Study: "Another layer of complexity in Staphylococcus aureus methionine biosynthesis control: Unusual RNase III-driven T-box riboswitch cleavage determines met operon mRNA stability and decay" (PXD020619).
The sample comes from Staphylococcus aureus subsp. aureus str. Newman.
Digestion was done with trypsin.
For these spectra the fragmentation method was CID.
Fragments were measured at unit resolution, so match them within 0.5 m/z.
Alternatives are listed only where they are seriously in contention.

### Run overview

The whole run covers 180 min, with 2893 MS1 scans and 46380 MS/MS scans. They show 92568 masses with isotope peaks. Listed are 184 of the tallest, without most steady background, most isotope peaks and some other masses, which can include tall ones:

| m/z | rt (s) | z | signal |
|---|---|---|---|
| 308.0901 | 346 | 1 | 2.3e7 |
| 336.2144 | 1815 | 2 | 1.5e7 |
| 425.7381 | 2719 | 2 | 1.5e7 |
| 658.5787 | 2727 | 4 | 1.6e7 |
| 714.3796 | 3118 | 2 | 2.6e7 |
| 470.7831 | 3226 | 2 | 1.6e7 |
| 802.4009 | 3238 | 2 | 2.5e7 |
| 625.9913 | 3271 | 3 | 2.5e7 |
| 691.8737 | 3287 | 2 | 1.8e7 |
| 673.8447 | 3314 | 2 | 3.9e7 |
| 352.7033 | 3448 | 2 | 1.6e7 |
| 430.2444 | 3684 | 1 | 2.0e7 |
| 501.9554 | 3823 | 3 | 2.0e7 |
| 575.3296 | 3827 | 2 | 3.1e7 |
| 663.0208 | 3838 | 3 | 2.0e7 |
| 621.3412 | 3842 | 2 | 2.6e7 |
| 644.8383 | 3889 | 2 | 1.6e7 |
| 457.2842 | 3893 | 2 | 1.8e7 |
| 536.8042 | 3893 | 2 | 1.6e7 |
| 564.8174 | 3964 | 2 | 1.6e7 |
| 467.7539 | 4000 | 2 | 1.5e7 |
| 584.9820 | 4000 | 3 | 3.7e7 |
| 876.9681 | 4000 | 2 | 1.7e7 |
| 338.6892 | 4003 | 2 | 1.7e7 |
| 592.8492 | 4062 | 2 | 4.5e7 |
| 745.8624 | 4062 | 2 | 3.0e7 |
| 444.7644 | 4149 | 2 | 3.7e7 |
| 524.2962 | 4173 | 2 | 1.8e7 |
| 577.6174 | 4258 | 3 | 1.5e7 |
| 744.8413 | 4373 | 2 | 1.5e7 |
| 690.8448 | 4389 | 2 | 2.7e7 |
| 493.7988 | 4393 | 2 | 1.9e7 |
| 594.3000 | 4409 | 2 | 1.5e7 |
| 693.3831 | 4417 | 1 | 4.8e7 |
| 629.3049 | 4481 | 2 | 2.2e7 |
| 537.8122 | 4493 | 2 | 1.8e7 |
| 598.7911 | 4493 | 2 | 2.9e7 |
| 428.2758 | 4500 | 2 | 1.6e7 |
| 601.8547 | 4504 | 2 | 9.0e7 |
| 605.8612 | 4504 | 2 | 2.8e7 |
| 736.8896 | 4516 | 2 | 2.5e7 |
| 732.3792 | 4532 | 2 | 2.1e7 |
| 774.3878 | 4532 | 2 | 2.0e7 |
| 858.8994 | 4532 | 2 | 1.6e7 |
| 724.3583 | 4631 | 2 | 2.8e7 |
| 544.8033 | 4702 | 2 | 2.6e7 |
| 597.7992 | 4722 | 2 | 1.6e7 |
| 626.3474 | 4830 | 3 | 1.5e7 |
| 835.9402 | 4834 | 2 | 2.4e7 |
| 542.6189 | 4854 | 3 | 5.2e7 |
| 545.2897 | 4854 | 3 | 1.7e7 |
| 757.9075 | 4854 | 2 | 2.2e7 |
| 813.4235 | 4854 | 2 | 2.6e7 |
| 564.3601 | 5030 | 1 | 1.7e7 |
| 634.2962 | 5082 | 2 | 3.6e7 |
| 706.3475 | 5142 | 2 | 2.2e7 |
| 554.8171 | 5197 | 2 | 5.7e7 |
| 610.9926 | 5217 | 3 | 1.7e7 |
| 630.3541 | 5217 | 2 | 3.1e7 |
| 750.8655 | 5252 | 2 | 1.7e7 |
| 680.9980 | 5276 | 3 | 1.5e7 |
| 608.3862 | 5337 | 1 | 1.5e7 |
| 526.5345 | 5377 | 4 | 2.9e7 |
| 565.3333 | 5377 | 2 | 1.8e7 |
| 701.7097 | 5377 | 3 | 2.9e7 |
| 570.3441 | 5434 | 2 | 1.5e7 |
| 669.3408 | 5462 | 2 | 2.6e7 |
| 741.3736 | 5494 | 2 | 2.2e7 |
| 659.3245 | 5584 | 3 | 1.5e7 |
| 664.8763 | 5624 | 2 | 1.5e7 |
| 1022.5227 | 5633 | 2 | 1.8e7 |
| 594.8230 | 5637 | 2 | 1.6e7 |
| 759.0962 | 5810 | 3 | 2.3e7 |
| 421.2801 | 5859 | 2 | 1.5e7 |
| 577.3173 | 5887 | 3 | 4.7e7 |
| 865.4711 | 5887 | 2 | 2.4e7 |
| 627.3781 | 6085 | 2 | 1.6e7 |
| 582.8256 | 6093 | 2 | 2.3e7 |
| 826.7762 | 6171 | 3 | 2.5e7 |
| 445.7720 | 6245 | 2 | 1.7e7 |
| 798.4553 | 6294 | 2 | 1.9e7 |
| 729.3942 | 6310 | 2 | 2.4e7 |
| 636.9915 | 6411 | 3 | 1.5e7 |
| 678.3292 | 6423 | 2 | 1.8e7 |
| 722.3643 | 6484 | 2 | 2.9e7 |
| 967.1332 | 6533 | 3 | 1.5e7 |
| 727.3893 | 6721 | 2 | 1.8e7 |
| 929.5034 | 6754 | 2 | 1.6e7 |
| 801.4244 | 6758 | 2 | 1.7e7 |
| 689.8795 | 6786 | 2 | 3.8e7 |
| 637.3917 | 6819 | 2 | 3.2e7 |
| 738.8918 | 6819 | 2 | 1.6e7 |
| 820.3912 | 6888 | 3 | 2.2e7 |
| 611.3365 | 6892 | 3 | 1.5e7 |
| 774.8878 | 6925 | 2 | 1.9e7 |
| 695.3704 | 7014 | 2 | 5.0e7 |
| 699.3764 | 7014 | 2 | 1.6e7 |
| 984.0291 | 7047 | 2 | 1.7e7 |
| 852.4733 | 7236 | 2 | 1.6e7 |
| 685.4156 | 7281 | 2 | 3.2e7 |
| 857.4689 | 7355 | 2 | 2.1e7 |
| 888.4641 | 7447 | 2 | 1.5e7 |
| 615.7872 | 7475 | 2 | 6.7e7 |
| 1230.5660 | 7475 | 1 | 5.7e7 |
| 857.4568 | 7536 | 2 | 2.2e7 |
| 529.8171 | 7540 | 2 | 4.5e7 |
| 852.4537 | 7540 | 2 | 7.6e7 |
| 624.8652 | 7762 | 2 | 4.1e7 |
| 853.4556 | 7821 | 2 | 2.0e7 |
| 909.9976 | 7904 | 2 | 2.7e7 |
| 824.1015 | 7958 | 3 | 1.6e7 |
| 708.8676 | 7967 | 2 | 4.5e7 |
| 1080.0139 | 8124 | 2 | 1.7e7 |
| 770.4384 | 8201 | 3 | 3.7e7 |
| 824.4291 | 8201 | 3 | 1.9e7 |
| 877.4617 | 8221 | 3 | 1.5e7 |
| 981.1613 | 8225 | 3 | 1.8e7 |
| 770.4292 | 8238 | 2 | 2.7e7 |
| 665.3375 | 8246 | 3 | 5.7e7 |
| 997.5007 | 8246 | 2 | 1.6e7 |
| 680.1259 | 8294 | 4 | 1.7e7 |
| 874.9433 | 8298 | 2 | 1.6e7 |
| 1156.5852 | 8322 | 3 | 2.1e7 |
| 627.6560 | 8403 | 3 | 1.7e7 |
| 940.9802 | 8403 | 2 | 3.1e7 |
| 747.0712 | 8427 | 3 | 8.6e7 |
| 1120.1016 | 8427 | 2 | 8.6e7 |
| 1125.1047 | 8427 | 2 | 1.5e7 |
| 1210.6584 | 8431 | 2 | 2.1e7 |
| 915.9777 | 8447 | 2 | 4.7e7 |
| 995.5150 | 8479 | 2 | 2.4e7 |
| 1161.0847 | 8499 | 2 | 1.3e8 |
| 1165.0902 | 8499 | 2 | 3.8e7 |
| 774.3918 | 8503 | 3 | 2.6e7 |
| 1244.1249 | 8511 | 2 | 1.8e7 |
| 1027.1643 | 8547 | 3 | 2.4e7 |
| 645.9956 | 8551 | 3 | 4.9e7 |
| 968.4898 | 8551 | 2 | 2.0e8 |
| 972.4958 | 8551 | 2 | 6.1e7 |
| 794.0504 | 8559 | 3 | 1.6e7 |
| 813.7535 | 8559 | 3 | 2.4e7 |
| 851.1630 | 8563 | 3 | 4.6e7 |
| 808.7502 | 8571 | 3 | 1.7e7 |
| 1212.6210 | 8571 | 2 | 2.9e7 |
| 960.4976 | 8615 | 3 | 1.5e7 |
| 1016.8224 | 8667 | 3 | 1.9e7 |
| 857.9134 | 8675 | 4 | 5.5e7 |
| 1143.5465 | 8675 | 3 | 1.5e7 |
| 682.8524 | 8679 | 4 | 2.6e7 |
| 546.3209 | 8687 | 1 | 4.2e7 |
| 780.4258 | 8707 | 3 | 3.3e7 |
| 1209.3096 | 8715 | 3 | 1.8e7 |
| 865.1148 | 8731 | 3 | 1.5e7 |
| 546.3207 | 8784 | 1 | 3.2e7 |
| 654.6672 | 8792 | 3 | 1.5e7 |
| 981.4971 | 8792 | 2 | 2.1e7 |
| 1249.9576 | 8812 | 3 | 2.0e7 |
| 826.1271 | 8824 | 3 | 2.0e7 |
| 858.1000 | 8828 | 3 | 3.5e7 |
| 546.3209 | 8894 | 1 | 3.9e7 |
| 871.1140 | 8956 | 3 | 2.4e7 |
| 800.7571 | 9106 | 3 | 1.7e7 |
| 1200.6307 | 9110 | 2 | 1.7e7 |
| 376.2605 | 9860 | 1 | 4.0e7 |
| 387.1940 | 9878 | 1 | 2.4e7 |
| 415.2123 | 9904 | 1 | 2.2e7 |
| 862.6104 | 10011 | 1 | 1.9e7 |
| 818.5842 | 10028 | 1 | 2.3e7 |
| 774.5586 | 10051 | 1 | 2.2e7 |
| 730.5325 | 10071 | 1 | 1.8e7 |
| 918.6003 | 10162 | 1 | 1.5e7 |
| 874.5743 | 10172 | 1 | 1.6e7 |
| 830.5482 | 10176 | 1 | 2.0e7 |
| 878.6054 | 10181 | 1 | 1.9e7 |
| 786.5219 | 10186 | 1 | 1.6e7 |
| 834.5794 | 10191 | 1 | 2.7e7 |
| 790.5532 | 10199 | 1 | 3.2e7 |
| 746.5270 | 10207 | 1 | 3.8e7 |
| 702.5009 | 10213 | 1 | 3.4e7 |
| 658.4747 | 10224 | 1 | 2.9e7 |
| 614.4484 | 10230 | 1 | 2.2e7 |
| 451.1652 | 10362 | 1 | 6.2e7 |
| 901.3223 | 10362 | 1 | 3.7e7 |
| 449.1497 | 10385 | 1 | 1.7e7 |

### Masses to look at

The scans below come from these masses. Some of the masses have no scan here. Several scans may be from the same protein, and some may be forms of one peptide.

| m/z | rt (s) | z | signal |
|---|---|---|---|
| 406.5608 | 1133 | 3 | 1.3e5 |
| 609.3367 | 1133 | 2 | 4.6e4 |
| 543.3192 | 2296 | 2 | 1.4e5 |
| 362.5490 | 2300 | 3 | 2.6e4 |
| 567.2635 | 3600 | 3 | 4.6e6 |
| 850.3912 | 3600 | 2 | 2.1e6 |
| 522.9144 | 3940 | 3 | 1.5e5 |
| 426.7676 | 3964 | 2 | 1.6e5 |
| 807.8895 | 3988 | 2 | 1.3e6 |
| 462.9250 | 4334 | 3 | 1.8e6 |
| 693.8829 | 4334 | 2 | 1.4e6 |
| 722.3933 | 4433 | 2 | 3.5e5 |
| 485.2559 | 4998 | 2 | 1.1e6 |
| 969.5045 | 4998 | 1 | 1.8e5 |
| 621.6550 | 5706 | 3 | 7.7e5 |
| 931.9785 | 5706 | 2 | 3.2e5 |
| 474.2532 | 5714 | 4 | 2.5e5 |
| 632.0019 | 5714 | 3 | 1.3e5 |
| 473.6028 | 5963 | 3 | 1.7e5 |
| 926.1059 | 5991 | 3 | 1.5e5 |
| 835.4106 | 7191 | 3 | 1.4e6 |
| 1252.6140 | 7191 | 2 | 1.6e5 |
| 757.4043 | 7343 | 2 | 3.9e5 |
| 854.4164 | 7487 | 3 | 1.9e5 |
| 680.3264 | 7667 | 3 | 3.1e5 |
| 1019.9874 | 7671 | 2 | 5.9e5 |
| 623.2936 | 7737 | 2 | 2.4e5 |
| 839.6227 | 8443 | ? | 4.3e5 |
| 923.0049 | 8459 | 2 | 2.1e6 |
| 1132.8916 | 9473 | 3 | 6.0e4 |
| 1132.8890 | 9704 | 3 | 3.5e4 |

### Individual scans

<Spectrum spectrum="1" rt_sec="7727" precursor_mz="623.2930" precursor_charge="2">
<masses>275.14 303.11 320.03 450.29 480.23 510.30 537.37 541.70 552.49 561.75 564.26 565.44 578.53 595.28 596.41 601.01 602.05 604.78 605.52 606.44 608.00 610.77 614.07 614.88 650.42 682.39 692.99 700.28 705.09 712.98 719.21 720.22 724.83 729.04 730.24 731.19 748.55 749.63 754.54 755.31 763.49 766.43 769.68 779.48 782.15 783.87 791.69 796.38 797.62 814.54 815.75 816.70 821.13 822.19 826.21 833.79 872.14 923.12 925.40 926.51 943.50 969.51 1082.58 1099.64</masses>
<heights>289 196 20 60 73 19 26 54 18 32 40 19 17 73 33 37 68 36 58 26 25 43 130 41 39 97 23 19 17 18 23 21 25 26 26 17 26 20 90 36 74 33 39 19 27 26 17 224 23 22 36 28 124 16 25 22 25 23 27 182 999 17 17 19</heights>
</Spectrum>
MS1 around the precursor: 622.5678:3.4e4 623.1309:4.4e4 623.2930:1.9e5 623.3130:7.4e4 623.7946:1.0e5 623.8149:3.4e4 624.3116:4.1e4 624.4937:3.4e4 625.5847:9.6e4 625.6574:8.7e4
Best candidate: (+26.02)-YLFNSDFGEK
Chance of being right: 0.50
From: Putative dipeptidase SAV1751 (SAV1751, Q7A2R1), if the peptide is right
Explained peaks:
ion	m/z
y4	480.23
y5	595.28
y6	682.39
y7	796.38
y8	943.50
b2	303.11
b3	450.29
b4	564.26
b6	766.43
y8-H2O	925.40
y8-NH3	926.51
a2	275.14
parent-H2O++	614.07
b4 13C	565.44
y5 13C	596.41

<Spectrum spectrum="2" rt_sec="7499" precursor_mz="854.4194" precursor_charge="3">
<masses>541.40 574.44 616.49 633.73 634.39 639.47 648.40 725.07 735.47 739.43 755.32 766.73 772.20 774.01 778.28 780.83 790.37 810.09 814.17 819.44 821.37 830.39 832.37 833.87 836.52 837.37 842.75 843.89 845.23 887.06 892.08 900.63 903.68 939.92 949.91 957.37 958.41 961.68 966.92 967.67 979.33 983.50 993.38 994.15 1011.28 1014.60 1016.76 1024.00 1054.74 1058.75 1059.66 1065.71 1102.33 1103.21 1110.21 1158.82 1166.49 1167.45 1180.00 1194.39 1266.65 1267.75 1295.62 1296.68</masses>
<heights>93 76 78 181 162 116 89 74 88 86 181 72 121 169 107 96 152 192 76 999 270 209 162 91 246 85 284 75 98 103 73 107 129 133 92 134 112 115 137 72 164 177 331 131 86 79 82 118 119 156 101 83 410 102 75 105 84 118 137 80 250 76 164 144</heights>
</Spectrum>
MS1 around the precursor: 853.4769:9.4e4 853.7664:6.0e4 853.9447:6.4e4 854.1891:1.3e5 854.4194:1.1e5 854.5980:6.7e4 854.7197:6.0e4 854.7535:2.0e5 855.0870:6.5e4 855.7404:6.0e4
Best candidate: (+57.02)-LRPSYFPFTEPSVEVDVSC(+57.02)FK
Chance of being right: 0.30
From: Phenylalanine--tRNA ligase alpha subunit (pheS, A6QG39), if the peptide is right
Explained peaks:
ion	m/z
y6	755.32
y8	983.50
y11	1266.65
y11++	633.73
b6	821.37
b9	1166.49
b10	1295.62
b10++	648.40
b13++	790.37
b16++	961.68
b17++	1011.28
b18++	1054.74
b10-H2O++	639.47
y11 13C	1267.75
b10 13C	1296.68

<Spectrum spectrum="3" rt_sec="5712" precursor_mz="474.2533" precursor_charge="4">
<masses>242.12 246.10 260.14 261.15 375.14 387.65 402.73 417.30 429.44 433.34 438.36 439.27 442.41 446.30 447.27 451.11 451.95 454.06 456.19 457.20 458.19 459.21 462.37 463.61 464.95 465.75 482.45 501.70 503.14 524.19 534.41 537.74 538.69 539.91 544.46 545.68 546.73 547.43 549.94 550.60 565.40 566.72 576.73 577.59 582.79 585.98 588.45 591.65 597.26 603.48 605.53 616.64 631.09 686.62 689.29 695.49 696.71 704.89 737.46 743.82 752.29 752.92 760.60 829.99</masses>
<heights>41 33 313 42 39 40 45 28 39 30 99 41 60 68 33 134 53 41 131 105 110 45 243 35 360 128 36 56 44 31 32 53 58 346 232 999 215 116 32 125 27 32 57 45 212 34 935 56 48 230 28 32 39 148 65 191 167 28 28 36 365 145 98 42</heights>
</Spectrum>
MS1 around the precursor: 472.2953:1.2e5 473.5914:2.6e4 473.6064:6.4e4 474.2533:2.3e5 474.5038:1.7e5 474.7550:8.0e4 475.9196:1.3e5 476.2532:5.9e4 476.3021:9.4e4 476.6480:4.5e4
Best candidate: MNEQWLEHLPLKDIK
Chance of being right: 0.99
From: Fructosamine kinase family protein (NWMN_2487, A0A0H3KF91)
Explained peaks:
ion	m/z
y2	260.14
y8++	482.45
y10++	603.48
y11+++	464.95
y13+++	550.60
y14+++	588.45
b2	246.10
b5	689.29
b13+++	545.68
y6-H2O	695.49
y12++ or b12++	760.60

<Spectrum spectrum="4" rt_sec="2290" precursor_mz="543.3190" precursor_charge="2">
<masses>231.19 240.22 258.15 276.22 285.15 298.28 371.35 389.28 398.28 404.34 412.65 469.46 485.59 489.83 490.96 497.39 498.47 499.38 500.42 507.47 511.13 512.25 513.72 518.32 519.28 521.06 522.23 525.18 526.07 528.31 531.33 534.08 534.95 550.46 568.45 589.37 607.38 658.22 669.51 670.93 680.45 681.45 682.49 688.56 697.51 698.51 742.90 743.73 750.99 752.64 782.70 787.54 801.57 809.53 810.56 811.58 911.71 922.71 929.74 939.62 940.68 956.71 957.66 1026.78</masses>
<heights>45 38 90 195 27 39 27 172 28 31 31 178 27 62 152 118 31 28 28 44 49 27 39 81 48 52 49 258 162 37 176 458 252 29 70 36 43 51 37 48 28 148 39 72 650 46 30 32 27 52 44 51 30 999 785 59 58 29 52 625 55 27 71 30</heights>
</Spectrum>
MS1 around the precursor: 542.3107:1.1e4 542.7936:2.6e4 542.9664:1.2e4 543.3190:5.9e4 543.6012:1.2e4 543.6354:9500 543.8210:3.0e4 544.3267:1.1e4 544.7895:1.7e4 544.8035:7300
Best candidate: RQIVAELEK
Chance of being right: 0.99
From: Fructosamine kinase family protein (NWMN_2487, A0A0H3KF91)
Explained peaks:
ion	m/z
y2	276.22
y3	389.28
y4	518.32
y5	589.37
y6	688.56
y7	801.57
b2	285.15
b3	398.28
b4	497.39
b5	568.45
b6	697.51
b8	939.62
y2-H2O	258.15
y3-H2O	371.35
y4-H2O	500.42
b5-H2O	550.46
b6-NH3	680.45
a4	469.46
a6	669.51
parent-H2O++	534.08
b4 13C	498.47
b6 13C	698.51
b8 13C	940.68

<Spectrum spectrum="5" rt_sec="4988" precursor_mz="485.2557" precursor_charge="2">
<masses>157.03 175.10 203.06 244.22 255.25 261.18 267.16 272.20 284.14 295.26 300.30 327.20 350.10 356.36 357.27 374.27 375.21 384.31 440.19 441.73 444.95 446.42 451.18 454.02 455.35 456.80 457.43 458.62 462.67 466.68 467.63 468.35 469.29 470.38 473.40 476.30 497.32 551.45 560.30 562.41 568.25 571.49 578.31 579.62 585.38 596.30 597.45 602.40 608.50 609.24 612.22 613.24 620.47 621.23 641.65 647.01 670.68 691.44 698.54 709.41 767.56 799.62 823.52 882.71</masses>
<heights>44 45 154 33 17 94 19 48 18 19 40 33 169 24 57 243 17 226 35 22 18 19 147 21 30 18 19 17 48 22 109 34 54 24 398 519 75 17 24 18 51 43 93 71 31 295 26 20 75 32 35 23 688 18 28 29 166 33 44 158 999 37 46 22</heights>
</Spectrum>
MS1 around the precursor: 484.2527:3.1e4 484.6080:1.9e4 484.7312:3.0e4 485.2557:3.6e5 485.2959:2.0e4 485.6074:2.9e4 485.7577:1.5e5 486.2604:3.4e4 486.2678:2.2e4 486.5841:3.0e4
Best candidate: SDFFVINK
Chance of being right: 0.99
From: Urease accessory protein UreG (ureG, A6QJD3)
Explained peaks:
ion	m/z
y2	261.18
y3	374.27
y4	473.40
y5	620.47
y6	767.56
y6++	384.31
b2	203.06
b3	350.10
b4	497.32
b5	596.30
b6	709.41
b7	823.52
y2-NH3	244.22
y3-H2O	356.36
y3-NH3	357.27
y4-H2O	455.35
y5-H2O	602.40
b5-H2O	578.31
b6-H2O	691.44
a2	175.10
a4	469.29
parent-H2O++	476.30
y3 13C	375.21
b5 13C	597.45

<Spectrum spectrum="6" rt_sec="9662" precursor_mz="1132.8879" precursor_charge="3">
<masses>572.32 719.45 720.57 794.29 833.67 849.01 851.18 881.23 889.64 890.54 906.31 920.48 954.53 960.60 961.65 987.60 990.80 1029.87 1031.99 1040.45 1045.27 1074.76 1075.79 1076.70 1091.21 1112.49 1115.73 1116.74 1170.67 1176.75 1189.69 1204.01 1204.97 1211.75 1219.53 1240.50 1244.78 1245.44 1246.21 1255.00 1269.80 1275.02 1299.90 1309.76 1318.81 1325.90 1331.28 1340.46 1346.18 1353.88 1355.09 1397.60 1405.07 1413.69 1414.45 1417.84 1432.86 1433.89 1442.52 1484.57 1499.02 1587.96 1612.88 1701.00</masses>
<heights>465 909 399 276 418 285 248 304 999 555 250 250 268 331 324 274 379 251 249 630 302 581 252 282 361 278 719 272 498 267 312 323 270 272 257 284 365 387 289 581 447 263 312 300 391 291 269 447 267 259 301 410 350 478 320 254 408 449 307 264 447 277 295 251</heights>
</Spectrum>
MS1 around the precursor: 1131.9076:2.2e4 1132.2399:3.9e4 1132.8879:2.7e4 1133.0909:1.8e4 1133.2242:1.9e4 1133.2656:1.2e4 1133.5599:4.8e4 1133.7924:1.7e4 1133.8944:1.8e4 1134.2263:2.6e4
Best candidate: FHTDVMGDVTTNIGVITYDNENAGLFGINLR
Chance of being right: 0.90
From: Putative dipeptidase SAV1751 (SAV1751, Q7A2R1)
Explained peaks:
ion	m/z
y5	572.32
y6	719.45
y8	889.64
y9	960.60
y10	1074.76
y13	1432.86
y15++	849.01
b12	1318.81
b15	1587.96
b15++	794.29
b16	1701.00
b16++	851.18
b22++	1219.53
b23++	1255.00
y19++ or b19++	1040.45
y6 13C	720.57
y8 13C	890.54
y10 13C	1075.79
y13 13C	1433.89

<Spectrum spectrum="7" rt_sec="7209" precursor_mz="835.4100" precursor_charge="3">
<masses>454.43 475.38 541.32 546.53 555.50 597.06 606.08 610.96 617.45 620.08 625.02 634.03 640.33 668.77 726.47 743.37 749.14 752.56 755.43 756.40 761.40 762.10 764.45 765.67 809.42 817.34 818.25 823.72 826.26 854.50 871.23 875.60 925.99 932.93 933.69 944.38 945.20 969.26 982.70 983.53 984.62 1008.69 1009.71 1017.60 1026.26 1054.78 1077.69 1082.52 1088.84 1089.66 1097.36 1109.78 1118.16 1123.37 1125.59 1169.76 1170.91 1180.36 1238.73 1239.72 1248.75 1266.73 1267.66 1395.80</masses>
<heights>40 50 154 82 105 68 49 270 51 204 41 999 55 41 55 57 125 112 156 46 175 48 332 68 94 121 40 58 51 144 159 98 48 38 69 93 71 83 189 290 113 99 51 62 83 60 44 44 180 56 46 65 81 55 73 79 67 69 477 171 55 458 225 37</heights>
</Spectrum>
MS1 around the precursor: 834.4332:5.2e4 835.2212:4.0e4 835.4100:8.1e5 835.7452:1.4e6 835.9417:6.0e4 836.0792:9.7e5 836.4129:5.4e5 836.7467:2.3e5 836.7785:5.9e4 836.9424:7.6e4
Best candidate: LRPSYFPFTEPSVEVDVSC(+57.02)FK
Chance of being right: 0.99
From: Phenylalanine--tRNA ligase alpha subunit (pheS, A6QG39)
Explained peaks:
ion	m/z
y4	541.32
y5	640.33
y6	755.43
y7	854.50
y8	983.53
y9	1082.52
y10	1169.76
y11	1266.73
y11++	634.03
y12	1395.80
y13++	749.14
y15++	871.23
y16++	944.38
y19++	1118.16
b5	617.45
b6	764.45
b8	1008.69
b9++	555.50
b10	1238.73
b10++	620.08
b13++	761.40
b15++	875.60
b17++	982.70
b10-H2O++	610.96
b13-H2O++	752.56
b18++ or y17++	1026.26
y6 13C	756.40
y8 13C	984.62
b8 13C	1009.71
y10 13C	1170.91
b10 13C	1239.72
y11 13C	1267.66

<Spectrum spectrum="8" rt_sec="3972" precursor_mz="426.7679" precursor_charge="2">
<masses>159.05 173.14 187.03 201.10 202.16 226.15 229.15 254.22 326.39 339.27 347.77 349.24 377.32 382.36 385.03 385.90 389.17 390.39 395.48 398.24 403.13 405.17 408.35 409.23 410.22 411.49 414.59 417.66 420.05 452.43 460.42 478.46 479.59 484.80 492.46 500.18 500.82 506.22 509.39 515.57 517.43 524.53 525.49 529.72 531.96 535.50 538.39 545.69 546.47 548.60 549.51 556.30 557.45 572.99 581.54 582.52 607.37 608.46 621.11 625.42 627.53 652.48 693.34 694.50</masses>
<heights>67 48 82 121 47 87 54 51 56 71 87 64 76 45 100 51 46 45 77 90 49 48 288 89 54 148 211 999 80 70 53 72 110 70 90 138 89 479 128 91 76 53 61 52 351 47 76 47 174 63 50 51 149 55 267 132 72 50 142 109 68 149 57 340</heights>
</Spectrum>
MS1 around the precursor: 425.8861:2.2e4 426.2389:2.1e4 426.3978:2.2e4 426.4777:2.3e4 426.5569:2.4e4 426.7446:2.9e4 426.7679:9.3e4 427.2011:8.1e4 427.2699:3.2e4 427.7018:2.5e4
Best candidate: GTLELLAK(+8.01)
Chance of being right: 0.99
From: Phenylalanine--tRNA ligase alpha subunit (pheS, A6QG39)
Explained peaks:
ion	m/z
y2	226.15
y3	339.27
y4	452.43
y5	581.54
y6	694.50
y6++	347.77
y7++	398.24
b2	159.05
b3-H2O	254.22
parent-H2O++	417.66
y5 13C	582.52

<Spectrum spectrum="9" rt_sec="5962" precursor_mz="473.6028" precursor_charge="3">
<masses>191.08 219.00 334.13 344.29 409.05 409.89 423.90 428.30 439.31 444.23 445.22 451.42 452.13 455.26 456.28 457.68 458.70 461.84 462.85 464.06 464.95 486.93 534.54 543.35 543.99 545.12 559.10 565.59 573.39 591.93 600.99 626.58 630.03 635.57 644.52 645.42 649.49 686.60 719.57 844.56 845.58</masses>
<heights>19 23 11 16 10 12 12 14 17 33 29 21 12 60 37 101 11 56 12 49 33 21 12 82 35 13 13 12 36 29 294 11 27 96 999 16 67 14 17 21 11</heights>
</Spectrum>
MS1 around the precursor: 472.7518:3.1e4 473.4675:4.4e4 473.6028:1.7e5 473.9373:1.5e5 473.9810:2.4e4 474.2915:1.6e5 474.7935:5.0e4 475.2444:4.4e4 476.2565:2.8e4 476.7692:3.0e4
Best candidate: MSDLKGTLELLAK
Chance of being right: 0.99
From: Phenylalanine--tRNA ligase alpha subunit (pheS, A6QG39)
Explained peaks:
ion	m/z
y4	444.23
y5	573.39
y8	844.56
y9++	486.93
y10++	543.35
y11++	600.99
y12++	644.52
b2	219.00
y11-H2O++	591.93
y12-H2O++	635.57
y8 13C	845.58

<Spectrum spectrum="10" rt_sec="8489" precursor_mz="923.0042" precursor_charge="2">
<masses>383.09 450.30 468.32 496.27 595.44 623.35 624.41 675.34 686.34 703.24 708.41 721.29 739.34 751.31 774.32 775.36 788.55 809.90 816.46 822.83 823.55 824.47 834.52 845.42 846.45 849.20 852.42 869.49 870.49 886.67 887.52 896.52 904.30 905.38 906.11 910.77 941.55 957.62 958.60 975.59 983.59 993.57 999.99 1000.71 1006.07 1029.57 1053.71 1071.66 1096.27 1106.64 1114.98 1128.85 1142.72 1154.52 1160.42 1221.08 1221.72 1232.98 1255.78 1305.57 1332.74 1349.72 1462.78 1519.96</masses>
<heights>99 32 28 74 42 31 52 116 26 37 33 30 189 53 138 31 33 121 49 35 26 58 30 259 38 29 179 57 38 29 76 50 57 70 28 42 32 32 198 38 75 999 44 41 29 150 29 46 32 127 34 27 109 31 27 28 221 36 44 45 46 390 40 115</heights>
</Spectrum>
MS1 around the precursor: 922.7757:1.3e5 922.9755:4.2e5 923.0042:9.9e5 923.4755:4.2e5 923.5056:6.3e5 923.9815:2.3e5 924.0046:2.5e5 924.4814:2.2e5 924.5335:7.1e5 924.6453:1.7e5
Best candidate: (+26.02)-EAVGIQDLPSTLYTALK
Chance of being right: 0.85
From: Glutamine synthetase (glnA, P0A040)
Explained peaks:
ion	m/z
y5	595.44
y6	708.41
y8	896.52
y9	993.57
y10	1106.64
y11	1221.72
y12	1349.72
y12++	675.34
y13	1462.78
y14	1519.96
y15++	809.90
y16++	845.42
b4	383.09
b5	496.27
b6	624.41
b7	739.34
b8	852.42
y9-H2O	975.59
y12-NH3	1332.74
b7-H2O	721.29
b8-H2O	834.52
a5	468.32
a8	824.47

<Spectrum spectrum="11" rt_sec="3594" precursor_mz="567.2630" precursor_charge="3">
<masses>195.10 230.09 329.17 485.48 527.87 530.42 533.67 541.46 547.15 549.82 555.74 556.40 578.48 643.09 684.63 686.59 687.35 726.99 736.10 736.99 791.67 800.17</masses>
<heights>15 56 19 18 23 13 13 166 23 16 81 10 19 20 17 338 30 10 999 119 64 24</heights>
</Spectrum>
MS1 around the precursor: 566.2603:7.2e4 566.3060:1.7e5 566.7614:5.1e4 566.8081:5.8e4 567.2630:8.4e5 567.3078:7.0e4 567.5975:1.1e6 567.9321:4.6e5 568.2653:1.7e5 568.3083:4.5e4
Best candidate: TQVSEWERDQYMK
Chance of being right: 0.99
From: Glutamine synthetase (glnA, P0A040)
Explained peaks:
ion	m/z
y10++	686.59
y11++	736.10
y12++	800.17
b2	230.09

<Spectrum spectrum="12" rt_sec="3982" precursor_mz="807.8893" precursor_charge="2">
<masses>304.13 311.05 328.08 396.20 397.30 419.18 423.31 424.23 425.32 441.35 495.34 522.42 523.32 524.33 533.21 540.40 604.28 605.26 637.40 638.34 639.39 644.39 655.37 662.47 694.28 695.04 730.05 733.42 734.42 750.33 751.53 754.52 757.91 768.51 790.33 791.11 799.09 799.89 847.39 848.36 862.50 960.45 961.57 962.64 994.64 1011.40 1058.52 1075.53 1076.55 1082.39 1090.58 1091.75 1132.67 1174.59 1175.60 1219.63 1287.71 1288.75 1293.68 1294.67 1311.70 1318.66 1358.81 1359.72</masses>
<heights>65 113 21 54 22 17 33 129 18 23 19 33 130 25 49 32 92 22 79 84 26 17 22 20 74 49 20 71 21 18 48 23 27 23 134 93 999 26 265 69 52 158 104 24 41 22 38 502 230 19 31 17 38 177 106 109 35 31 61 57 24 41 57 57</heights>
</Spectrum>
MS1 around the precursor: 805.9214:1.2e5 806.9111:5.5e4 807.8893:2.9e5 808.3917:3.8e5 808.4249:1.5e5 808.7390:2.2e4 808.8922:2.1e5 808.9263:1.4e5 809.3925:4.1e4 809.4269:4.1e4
Best candidate: QQALVDINEANDER
Chance of being right: 0.99
From: Phenylalanine--tRNA ligase alpha subunit (pheS, A6QG39)
Explained peaks:
ion	m/z
y2	304.13
y3	419.18
y4	533.21
y5	604.28
y6	733.42
y7	847.39
y8	960.45
y9	1075.53
y10	1174.59
y11	1287.71
y12	1358.81
b3	328.08
b4	441.35
b5	540.40
b6	655.37
b7	768.51
b12	1311.70
y9-NH3	1058.52
b3-NH3	311.05
b4-H2O	423.31
b4-NH3	424.23
b5-H2O	522.42
b5-NH3	523.32
b6-H2O	637.40
b6-NH3	638.34
b7-NH3	751.53
b9-NH3	994.64
b12-H2O	1293.68
parent-H2O++	799.09
b4-NH3 13C	425.32
b5-NH3 13C	524.33
y5 13C	605.26
b6-NH3 13C	639.39
y6 13C	734.42
y7 13C	848.36
y8 13C	961.57
y9 13C	1076.55
y10 13C	1175.60
y11 13C	1288.75
y12 13C	1359.72

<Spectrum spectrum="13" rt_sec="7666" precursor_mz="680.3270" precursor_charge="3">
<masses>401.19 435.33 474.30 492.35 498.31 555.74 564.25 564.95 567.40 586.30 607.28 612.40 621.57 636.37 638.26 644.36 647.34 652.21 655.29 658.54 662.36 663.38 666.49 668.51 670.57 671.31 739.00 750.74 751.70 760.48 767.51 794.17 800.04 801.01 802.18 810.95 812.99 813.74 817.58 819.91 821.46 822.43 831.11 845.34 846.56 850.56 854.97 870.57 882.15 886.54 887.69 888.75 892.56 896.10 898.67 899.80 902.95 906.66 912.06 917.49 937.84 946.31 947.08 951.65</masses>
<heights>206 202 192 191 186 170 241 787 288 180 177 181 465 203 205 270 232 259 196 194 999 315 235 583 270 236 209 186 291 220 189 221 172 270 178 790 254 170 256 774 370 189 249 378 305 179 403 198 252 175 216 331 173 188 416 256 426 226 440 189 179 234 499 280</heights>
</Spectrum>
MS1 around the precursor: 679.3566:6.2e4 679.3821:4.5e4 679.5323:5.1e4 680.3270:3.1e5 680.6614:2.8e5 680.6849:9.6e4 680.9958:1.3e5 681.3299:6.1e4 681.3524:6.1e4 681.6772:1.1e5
Best candidate: TDLAPYVGASLEQMAEDTK
Chance of being right: 0.99
From: Urease accessory protein UreG (ureG, A6QJD3)
Explained peaks:
ion	m/z
y4	492.35
y8	951.65
y15++	819.91
y17++	912.06
b5	498.31
b7	760.48
b8	817.58
b9	888.75
b14++	739.00
b18++	947.08

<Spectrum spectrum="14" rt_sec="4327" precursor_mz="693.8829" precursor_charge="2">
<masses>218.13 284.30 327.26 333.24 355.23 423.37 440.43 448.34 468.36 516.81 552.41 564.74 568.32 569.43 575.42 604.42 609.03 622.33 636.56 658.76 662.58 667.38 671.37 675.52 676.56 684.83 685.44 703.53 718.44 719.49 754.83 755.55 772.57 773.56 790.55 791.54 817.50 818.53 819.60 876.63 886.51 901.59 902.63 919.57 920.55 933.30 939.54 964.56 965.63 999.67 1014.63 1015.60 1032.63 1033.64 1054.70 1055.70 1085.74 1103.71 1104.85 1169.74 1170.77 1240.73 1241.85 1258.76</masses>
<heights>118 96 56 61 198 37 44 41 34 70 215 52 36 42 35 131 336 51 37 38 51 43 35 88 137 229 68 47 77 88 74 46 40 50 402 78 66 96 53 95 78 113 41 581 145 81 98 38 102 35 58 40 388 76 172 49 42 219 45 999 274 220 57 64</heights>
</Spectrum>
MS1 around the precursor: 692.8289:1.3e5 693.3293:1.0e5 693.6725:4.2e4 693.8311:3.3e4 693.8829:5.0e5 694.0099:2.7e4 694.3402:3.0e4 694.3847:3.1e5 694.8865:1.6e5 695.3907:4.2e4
Best candidate: GLLAIESVRDDAK
Chance of being right: 0.99
From: Putative dipeptidase SAV1751 (SAV1751, Q7A2R1)
Explained peaks:
ion	m/z
y2	218.13
y3	333.24
y4	448.34
y5	604.42
y6	703.53
y7	790.55
y8	919.57
y9	1032.63
y10	1103.71
y10++	552.41
y11++	609.03
b3	284.30
b4	355.23
b5	468.36
b9	939.54
b10	1054.70
b11	1169.74
b12	1240.73
y7-H2O	772.57
y7-NH3	773.56
y8-H2O	901.59
y9-H2O	1014.63
y10-H2O	1085.74
a4	327.26
a5	440.43
a6	569.43
a8	755.55
parent-H2O++	684.83
y7 13C	791.54
y8-H2O 13C	902.63
y8 13C	920.55
y9 13C	1033.64
b10 13C	1055.70
y10 13C	1104.85
b11 13C	1170.77
b12 13C	1241.85

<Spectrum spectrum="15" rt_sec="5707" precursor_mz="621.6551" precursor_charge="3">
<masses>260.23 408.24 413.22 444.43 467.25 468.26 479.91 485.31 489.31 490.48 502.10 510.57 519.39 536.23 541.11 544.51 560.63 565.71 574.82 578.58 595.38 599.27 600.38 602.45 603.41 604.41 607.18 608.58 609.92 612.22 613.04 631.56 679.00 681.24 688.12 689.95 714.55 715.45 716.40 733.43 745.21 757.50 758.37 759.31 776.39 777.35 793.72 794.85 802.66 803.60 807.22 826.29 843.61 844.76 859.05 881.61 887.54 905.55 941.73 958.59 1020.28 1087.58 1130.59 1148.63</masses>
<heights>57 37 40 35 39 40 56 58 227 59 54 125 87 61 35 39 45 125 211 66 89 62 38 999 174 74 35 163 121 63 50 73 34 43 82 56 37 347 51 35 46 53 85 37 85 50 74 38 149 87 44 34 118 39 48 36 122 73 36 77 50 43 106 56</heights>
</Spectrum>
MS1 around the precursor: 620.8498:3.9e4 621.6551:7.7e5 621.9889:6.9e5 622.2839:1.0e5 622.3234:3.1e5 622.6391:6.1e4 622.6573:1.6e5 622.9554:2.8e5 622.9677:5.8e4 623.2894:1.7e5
Best candidate: EKVQQYEDQIINDLK
Chance of being right: 0.99
From: Putative dipeptidase SAV1751 (SAV1751, Q7A2R1)
Explained peaks:
ion	m/z
y2	260.23
y4	489.31
y5	602.45
y6	715.45
y7	843.61
y8	958.59
y8++	479.91
y9	1087.58
y9++	544.51
y11++	689.95
b4	485.31
b6	776.39
b7	905.55
b8++	510.57
b9	1148.63
b9++	574.82
b10++	631.56
b11++	688.12
b13++	802.66
b4-NH3	468.26
b5-H2O	595.38
b6-H2O	758.37
b7-H2O	887.54
b9-H2O	1130.59
b9-H2O++	565.71
y4 13C	490.48
y5 13C	603.41
y6 13C	716.40
b6-H2O 13C	759.31
b6 13C	777.35
y7 13C	844.76

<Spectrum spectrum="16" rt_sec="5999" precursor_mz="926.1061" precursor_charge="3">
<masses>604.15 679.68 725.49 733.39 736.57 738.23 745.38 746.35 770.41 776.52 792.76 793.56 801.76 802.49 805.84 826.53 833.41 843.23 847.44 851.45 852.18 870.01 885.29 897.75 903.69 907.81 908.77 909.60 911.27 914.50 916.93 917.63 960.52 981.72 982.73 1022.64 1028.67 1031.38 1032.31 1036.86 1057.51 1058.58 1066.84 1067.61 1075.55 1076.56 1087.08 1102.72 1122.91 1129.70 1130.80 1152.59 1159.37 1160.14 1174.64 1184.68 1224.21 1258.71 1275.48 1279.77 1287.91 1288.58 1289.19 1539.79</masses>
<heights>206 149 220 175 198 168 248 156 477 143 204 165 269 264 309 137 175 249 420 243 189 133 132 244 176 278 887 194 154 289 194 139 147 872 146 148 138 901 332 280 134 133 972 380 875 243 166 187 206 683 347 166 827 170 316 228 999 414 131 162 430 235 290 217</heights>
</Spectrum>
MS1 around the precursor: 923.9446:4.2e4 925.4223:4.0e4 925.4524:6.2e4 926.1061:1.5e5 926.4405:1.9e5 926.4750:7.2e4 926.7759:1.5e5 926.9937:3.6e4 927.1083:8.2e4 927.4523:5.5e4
Relative to scan 12, the neutral mass is about 1161.53 Da heavier. Recurring here: scan 12's y6, y7, y8, y9, y10 and y11.
Best candidate: SEQQTMSELKQQALVDINEANDER
Chance of being right: 0.99
From: Phenylalanine--tRNA ligase alpha subunit (pheS, A6QG39)
Explained peaks:
ion	m/z
y6	733.39
y7	847.44
y8	960.52
y9	1075.55
y10	1174.64
y11	1287.91
y18++	1036.86
y20++	1152.59
b13++	745.38
b15++	851.45
b16++	908.77
b18++	1022.64
b19++	1087.08
b20++	1122.91
y9-H2O	1057.51
b13-H2O++	736.57
y9 13C	1076.56

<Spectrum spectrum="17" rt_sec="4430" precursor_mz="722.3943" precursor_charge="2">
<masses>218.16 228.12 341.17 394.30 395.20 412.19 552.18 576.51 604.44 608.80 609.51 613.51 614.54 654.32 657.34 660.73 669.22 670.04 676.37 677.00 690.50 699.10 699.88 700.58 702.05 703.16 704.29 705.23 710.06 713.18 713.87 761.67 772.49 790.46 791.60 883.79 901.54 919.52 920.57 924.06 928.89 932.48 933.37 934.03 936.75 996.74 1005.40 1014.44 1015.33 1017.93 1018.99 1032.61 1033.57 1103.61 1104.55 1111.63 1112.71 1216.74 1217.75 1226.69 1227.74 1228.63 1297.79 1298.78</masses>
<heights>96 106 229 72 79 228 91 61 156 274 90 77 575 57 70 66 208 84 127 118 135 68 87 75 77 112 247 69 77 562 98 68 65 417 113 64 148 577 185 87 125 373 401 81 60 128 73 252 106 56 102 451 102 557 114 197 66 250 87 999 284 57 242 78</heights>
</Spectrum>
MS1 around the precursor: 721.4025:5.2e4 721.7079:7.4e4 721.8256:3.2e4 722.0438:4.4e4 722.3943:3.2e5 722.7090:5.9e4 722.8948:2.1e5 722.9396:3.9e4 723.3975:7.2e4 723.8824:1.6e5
Relative to scan 14, this peptide measures about 57.02 Da heavier. Shared peaks include that scan's y2, y5, y7, y8, y9, y10 and y11++. Shifted by that mass: scan 14's b3 to 341.17, b4 to 412.19, b9 to 996.74, b10 to 1111.63, b11 to 1226.69.
Best candidate: (+57.02)-GLLAIESVRDDAK
Chance of being right: 0.65
From: Putative dipeptidase SAV1751 (SAV1751, Q7A2R1), if the peptide is right
Explained peaks:
ion	m/z
y2	218.16
y5	604.44
y7	790.46
y8	919.52
y9	1032.61
y10	1103.61
y11	1216.74
y11++	608.80
b2	228.12
b3	341.17
b4	412.19
b6	654.32
b9	996.74
b10	1111.63
b11	1226.69
b12	1297.79
y7-H2O	772.49
y8-H2O	901.54
b4-H2O	394.30
parent-H2O++	713.18
y7 13C	791.60
y8 13C	920.57
y9 13C	1033.57
y10 13C	1104.55
b10 13C	1112.71
y11 13C	1217.75
b11 13C	1227.74
b12 13C	1298.78

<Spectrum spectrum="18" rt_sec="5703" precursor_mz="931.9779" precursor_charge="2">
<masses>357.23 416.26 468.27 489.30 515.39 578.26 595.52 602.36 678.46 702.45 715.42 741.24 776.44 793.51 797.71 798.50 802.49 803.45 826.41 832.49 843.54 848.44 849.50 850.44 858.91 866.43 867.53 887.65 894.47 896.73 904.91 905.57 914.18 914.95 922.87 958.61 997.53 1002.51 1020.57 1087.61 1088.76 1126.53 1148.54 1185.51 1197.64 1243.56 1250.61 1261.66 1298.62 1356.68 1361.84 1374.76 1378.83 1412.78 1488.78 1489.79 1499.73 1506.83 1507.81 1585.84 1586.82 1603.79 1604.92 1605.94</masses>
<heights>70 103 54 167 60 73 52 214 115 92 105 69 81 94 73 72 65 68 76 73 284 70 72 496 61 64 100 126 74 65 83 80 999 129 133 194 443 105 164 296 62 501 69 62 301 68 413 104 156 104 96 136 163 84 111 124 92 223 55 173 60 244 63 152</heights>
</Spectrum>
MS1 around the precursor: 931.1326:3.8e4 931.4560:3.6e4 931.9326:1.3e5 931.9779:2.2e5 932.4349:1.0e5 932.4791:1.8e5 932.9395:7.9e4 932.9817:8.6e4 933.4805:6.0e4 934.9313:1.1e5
The same neutral mass as scan 15, in a different charge state and at about the same time. The peaks in common include that scan's b9, b13++, y4, y5, y6, y7, y8 and y9.
Best candidate: EKVQQYEDQIINDLK
Chance of being right: 0.99
From: Putative dipeptidase SAV1751 (SAV1751, Q7A2R1)
Explained peaks:
ion	m/z
y4	489.30
y5	602.36
y6	715.42
y7	843.54
y8	958.61
y9	1087.61
y10	1250.61
y11	1378.83
y12	1506.83
y13	1605.94
y13++	803.45
y14++	867.53
b6	776.44
b7	905.57
b8	1020.57
b9	1148.54
b10	1261.66
b11	1374.76
b12	1488.78
b13	1603.79
b13++	802.49
y12-NH3	1489.79
b4-NH3	468.27
b8-H2O	1002.51
b10-H2O	1243.56
b11-H2O	1356.68
b13-H2O	1585.84
parent-H2O++	922.87
y9 13C	1088.76
y12 13C	1507.81
b13 13C	1604.92

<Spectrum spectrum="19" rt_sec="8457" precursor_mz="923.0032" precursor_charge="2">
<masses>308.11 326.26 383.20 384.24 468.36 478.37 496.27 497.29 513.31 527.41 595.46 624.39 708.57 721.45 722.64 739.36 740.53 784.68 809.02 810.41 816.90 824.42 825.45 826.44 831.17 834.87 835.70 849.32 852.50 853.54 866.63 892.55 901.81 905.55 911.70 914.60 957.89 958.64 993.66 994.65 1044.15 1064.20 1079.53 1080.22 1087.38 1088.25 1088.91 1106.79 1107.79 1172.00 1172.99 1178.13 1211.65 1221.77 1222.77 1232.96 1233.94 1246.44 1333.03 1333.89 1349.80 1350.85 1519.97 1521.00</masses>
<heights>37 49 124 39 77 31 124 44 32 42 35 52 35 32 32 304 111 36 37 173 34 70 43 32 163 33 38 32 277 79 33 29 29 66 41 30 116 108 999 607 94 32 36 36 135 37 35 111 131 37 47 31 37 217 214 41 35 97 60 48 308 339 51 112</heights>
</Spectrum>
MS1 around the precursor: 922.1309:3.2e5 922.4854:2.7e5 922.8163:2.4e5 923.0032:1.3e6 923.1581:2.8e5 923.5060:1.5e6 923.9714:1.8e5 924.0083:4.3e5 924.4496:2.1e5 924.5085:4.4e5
The same precursor as scan 10. Recurring here: that scan's b8, y5, y6, y9, y10, y11, y12 and y14.
Best candidate: (+26.02)-EAVGIQDLPSTLYTALK
Chance of being right: 0.85
From: Glutamine synthetase (glnA, P0A040)
Explained peaks:
ion	m/z
y5	595.46
y6	708.57
y9	993.66
y10	1106.79
y11	1221.77
y12	1349.80
y14	1519.97
y15++	810.41
b3	326.26
b4	383.20
b5	496.27
b6	624.39
b7	739.36
b8	852.50
b5-H2O	478.37
b7-H2O	721.45
a5	468.36
b4 13C	384.24
b5 13C	497.29
b7 13C	740.53
b8 13C	853.54
y9 13C	994.65

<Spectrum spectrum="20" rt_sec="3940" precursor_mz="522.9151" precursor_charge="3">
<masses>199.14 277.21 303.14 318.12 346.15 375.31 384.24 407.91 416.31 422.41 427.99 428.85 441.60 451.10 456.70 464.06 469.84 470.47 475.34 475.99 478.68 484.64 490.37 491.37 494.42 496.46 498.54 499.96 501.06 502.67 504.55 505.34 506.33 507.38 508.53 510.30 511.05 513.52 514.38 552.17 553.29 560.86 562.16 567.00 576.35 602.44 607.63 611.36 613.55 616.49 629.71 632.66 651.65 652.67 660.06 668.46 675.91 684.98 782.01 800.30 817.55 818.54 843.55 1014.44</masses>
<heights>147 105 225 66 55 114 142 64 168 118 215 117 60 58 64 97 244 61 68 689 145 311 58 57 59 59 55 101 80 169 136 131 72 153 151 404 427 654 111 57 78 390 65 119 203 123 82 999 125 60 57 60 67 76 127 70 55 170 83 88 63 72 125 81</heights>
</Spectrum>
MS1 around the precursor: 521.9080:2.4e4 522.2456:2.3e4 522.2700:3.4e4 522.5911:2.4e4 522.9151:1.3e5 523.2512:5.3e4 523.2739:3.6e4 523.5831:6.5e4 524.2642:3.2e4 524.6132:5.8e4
Best candidate: (+26.02)-DGFTTHDVDHIAGR
Chance of being right: 0.80
From: Putative dipeptidase SAV1751 (SAV1751, Q7A2R1), if the peptide is right
Explained peaks:
ion	m/z
y3	303.14
y4	416.31
y5	553.29
y5++	277.21
y7++	384.24
y9++	510.30
y10++	560.86
y11++	611.36
y12++	684.98
y13+++	475.99
b2	199.14
b3	346.15
b7	800.30
b9	1014.44
b10++	576.35
b11+++	422.41
y7-H2O++	375.31
y11-H2O++	602.44
y12-H2O++	675.91
a3	318.12

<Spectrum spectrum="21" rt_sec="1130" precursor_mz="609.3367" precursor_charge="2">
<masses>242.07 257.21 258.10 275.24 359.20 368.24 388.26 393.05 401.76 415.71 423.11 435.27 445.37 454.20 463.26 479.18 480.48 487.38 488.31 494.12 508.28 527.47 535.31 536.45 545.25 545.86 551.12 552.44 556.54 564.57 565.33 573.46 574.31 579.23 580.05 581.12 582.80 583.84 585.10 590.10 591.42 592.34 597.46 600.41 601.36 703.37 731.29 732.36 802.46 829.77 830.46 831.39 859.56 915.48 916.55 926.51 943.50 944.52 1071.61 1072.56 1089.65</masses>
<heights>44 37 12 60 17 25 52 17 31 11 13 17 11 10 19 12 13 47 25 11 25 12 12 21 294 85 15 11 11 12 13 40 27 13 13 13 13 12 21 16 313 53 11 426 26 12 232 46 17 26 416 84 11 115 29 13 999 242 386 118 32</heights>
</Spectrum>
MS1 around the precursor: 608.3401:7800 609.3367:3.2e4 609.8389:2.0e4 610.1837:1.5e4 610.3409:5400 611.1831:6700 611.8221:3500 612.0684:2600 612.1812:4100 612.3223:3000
Best candidate: AMRENEVIKK
Chance of being right: 0.99
From: Glutamine synthetase (glnA, P0A040)
Explained peaks:
ion	m/z
y2	275.24
y3	388.26
y4	487.38
y8++	508.28
b6	731.29
b7	830.46
b8	943.50
b9	1071.61
b9++	536.45
y2-H2O	257.21
a8	915.48
parent-H2O++	600.41
b6 13C	732.36
b7 13C	831.39
b8 13C	944.52
b9 13C	1072.56

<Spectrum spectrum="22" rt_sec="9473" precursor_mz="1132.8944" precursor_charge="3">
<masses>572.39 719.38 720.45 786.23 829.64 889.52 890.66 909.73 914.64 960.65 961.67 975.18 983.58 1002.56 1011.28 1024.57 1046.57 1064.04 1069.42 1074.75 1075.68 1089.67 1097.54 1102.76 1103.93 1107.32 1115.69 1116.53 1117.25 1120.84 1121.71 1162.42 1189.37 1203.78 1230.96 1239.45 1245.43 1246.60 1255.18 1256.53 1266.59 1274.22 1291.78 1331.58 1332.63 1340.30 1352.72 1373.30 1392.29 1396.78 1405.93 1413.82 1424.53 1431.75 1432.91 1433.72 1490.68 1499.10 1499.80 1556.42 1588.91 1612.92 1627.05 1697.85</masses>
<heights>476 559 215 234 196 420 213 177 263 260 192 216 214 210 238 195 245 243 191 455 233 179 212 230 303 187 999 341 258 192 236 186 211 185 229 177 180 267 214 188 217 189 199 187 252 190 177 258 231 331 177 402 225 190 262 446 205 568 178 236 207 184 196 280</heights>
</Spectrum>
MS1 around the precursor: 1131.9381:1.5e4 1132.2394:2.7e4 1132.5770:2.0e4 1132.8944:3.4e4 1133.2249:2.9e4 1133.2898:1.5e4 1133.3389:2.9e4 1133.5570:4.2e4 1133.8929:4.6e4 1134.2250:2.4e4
Same precursor as scan 6, but 3 min earlier. Recurring here: scan 6's y5, y6, y8, y9 and y10.
Best candidate: FHTDVMGDVTTNIGVITYDNENAGLFGINLR
Chance of being right: 0.90
From: Putative dipeptidase SAV1751 (SAV1751, Q7A2R1)
Explained peaks:
ion	m/z
y5	572.39
y6	719.38
y8	889.52
y9	960.65
y10	1074.75
y11	1203.78
b9	1002.56
b13	1431.75
b21++	1162.42
b24-H2O++	1274.22
b20++ or y20++	1097.54
y13 or b27-H2O++	1432.91
y6 13C	720.45
y8 13C	890.66
y9 13C	961.67
y10 13C	1075.68

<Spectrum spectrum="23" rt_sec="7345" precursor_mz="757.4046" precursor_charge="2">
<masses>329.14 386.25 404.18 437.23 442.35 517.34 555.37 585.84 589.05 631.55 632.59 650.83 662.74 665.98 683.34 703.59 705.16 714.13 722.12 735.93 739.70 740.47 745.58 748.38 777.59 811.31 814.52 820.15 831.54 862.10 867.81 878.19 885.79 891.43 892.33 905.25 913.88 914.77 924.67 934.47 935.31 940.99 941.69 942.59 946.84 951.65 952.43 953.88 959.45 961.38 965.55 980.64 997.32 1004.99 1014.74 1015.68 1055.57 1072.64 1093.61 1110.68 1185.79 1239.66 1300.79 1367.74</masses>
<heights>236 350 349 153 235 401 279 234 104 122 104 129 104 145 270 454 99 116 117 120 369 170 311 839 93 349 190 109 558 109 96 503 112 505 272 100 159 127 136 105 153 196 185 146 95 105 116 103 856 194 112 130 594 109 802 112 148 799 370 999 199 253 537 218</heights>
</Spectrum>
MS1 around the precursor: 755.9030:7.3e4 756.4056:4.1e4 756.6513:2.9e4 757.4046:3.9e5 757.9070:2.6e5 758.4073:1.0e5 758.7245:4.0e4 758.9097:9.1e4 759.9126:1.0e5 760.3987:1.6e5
Best candidate: NVDILQQWIEQK
Chance of being right: 0.99
From: Nucleoside triphosphate/diphosphate phosphatase (NWMN_1759, A6QI49)
Explained peaks:
ion	m/z
y3	404.18
y4	517.34
y5	703.59
y6	831.54
y7	959.45
y8	1072.64
y9	1185.79
y10	1300.79
y10++	650.83
b3	329.14
b4	442.35
b5	555.37
b6	683.34
b7	811.31
b8	997.32
b9	1110.68
b10	1239.66
b11	1367.74
y6-NH3	814.52
y8-NH3	1055.57
b8-NH3	980.64
parent-H2O++	748.38

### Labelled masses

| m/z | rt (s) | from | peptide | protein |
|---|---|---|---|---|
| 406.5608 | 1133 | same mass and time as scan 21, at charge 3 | AMRENEVIKK | glnA |
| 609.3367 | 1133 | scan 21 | AMRENEVIKK | glnA |
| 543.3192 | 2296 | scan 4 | RQIVAELEK | Fructosamine kinase family protein (A0A0H3KF91) |
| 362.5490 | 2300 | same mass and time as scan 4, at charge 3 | RQIVAELEK | Fructosamine kinase family protein (A0A0H3KF91) |
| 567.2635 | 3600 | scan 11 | TQVSEWERDQYMK | glnA |
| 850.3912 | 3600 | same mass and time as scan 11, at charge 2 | TQVSEWERDQYMK | glnA |
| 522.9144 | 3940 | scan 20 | (+26.02)-DGFTTHDVDHIAGR (uncertain) | SAV1751, if the peptide is right |
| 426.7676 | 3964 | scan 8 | GTLELLAK(+8.01) | pheS |
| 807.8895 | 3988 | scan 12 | QQALVDINEANDER | pheS |
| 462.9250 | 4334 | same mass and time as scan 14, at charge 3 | GLLAIESVRDDAK | SAV1751 |
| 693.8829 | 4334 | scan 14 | GLLAIESVRDDAK | SAV1751 |
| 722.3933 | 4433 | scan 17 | (+57.02)-GLLAIESVRDDAK (uncertain) | SAV1751, if the peptide is right |
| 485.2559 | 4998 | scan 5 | SDFFVINK | ureG |
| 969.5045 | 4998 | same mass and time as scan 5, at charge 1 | SDFFVINK | ureG |
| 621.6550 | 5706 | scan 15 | EKVQQYEDQIINDLK | SAV1751 |
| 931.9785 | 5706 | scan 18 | EKVQQYEDQIINDLK | SAV1751 |
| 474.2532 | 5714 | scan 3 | MNEQWLEHLPLKDIK | Fructosamine kinase family protein (A0A0H3KF91) |
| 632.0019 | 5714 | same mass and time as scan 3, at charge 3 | MNEQWLEHLPLKDIK | Fructosamine kinase family protein (A0A0H3KF91) |
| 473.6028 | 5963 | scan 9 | MSDLKGTLELLAK | pheS |
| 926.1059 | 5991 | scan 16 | SEQQTMSELKQQALVDINEANDER | pheS |
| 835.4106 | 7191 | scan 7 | LRPSYFPFTEPSVEVDVSC(+57.02)FK | pheS |
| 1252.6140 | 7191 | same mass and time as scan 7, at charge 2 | LRPSYFPFTEPSVEVDVSC(+57.02)FK | pheS |
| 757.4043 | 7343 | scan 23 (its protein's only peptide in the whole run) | NVDILQQWIEQK | NWMN_1759 (rests on one peptide) |
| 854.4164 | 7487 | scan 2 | (+57.02)-LRPSYFPFTEPSVEVDVSC(+57.02)FK (only a guess) | pheS, if the peptide is right |
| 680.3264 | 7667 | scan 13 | TDLAPYVGASLEQMAEDTK | ureG |
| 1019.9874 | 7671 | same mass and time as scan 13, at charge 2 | TDLAPYVGASLEQMAEDTK | ureG |
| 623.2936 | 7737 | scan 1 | (+26.02)-YLFNSDFGEK (only a guess) | SAV1751, if the peptide is right |
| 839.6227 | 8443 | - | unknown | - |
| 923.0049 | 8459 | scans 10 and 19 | (+26.02)-EAVGIQDLPSTLYTALK | glnA |
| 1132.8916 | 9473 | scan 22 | FHTDVMGDVTTNIGVITYDNENAGLFGINLR | SAV1751 |
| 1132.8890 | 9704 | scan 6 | FHTDVMGDVTTNIGVITYDNENAGLFGINLR | SAV1751 |

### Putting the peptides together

- Scans 3 and 4: 2 peptides of Fructosamine kinase family protein (NWMN_2487, A0A0H3KF91). These scans cover residues 1-15 and 172-180 of its 288 residues.
- Scans 5 and 13: 2 peptides of Urease accessory protein UreG (ureG, A6QJD3). These scans cover residues 142-168 of its 204 residues.
- Scans 6, 14, 15, 18 and 22: 3 peptides of Putative dipeptidase SAV1751 (SAV1751, Q7A2R1). These scans cover residues 4-31 and 320-350 of its 469 residues. Scans 1, 17 and 20 may belong here too.
- Scans 7, 8, 9, 12 and 16: 5 peptides of Phenylalanine--tRNA ligase alpha subunit (pheS, A6QG39). These scans cover residues 2-25, 226-238 and 249-269 of its 352 residues. Scan 2 may belong here too.
- Scans 10, 11, 19 and 21: 3 peptides of Glutamine synthetase (glnA, P0A040). These scans cover residues 383-409 and 432-444 of its 446 residues.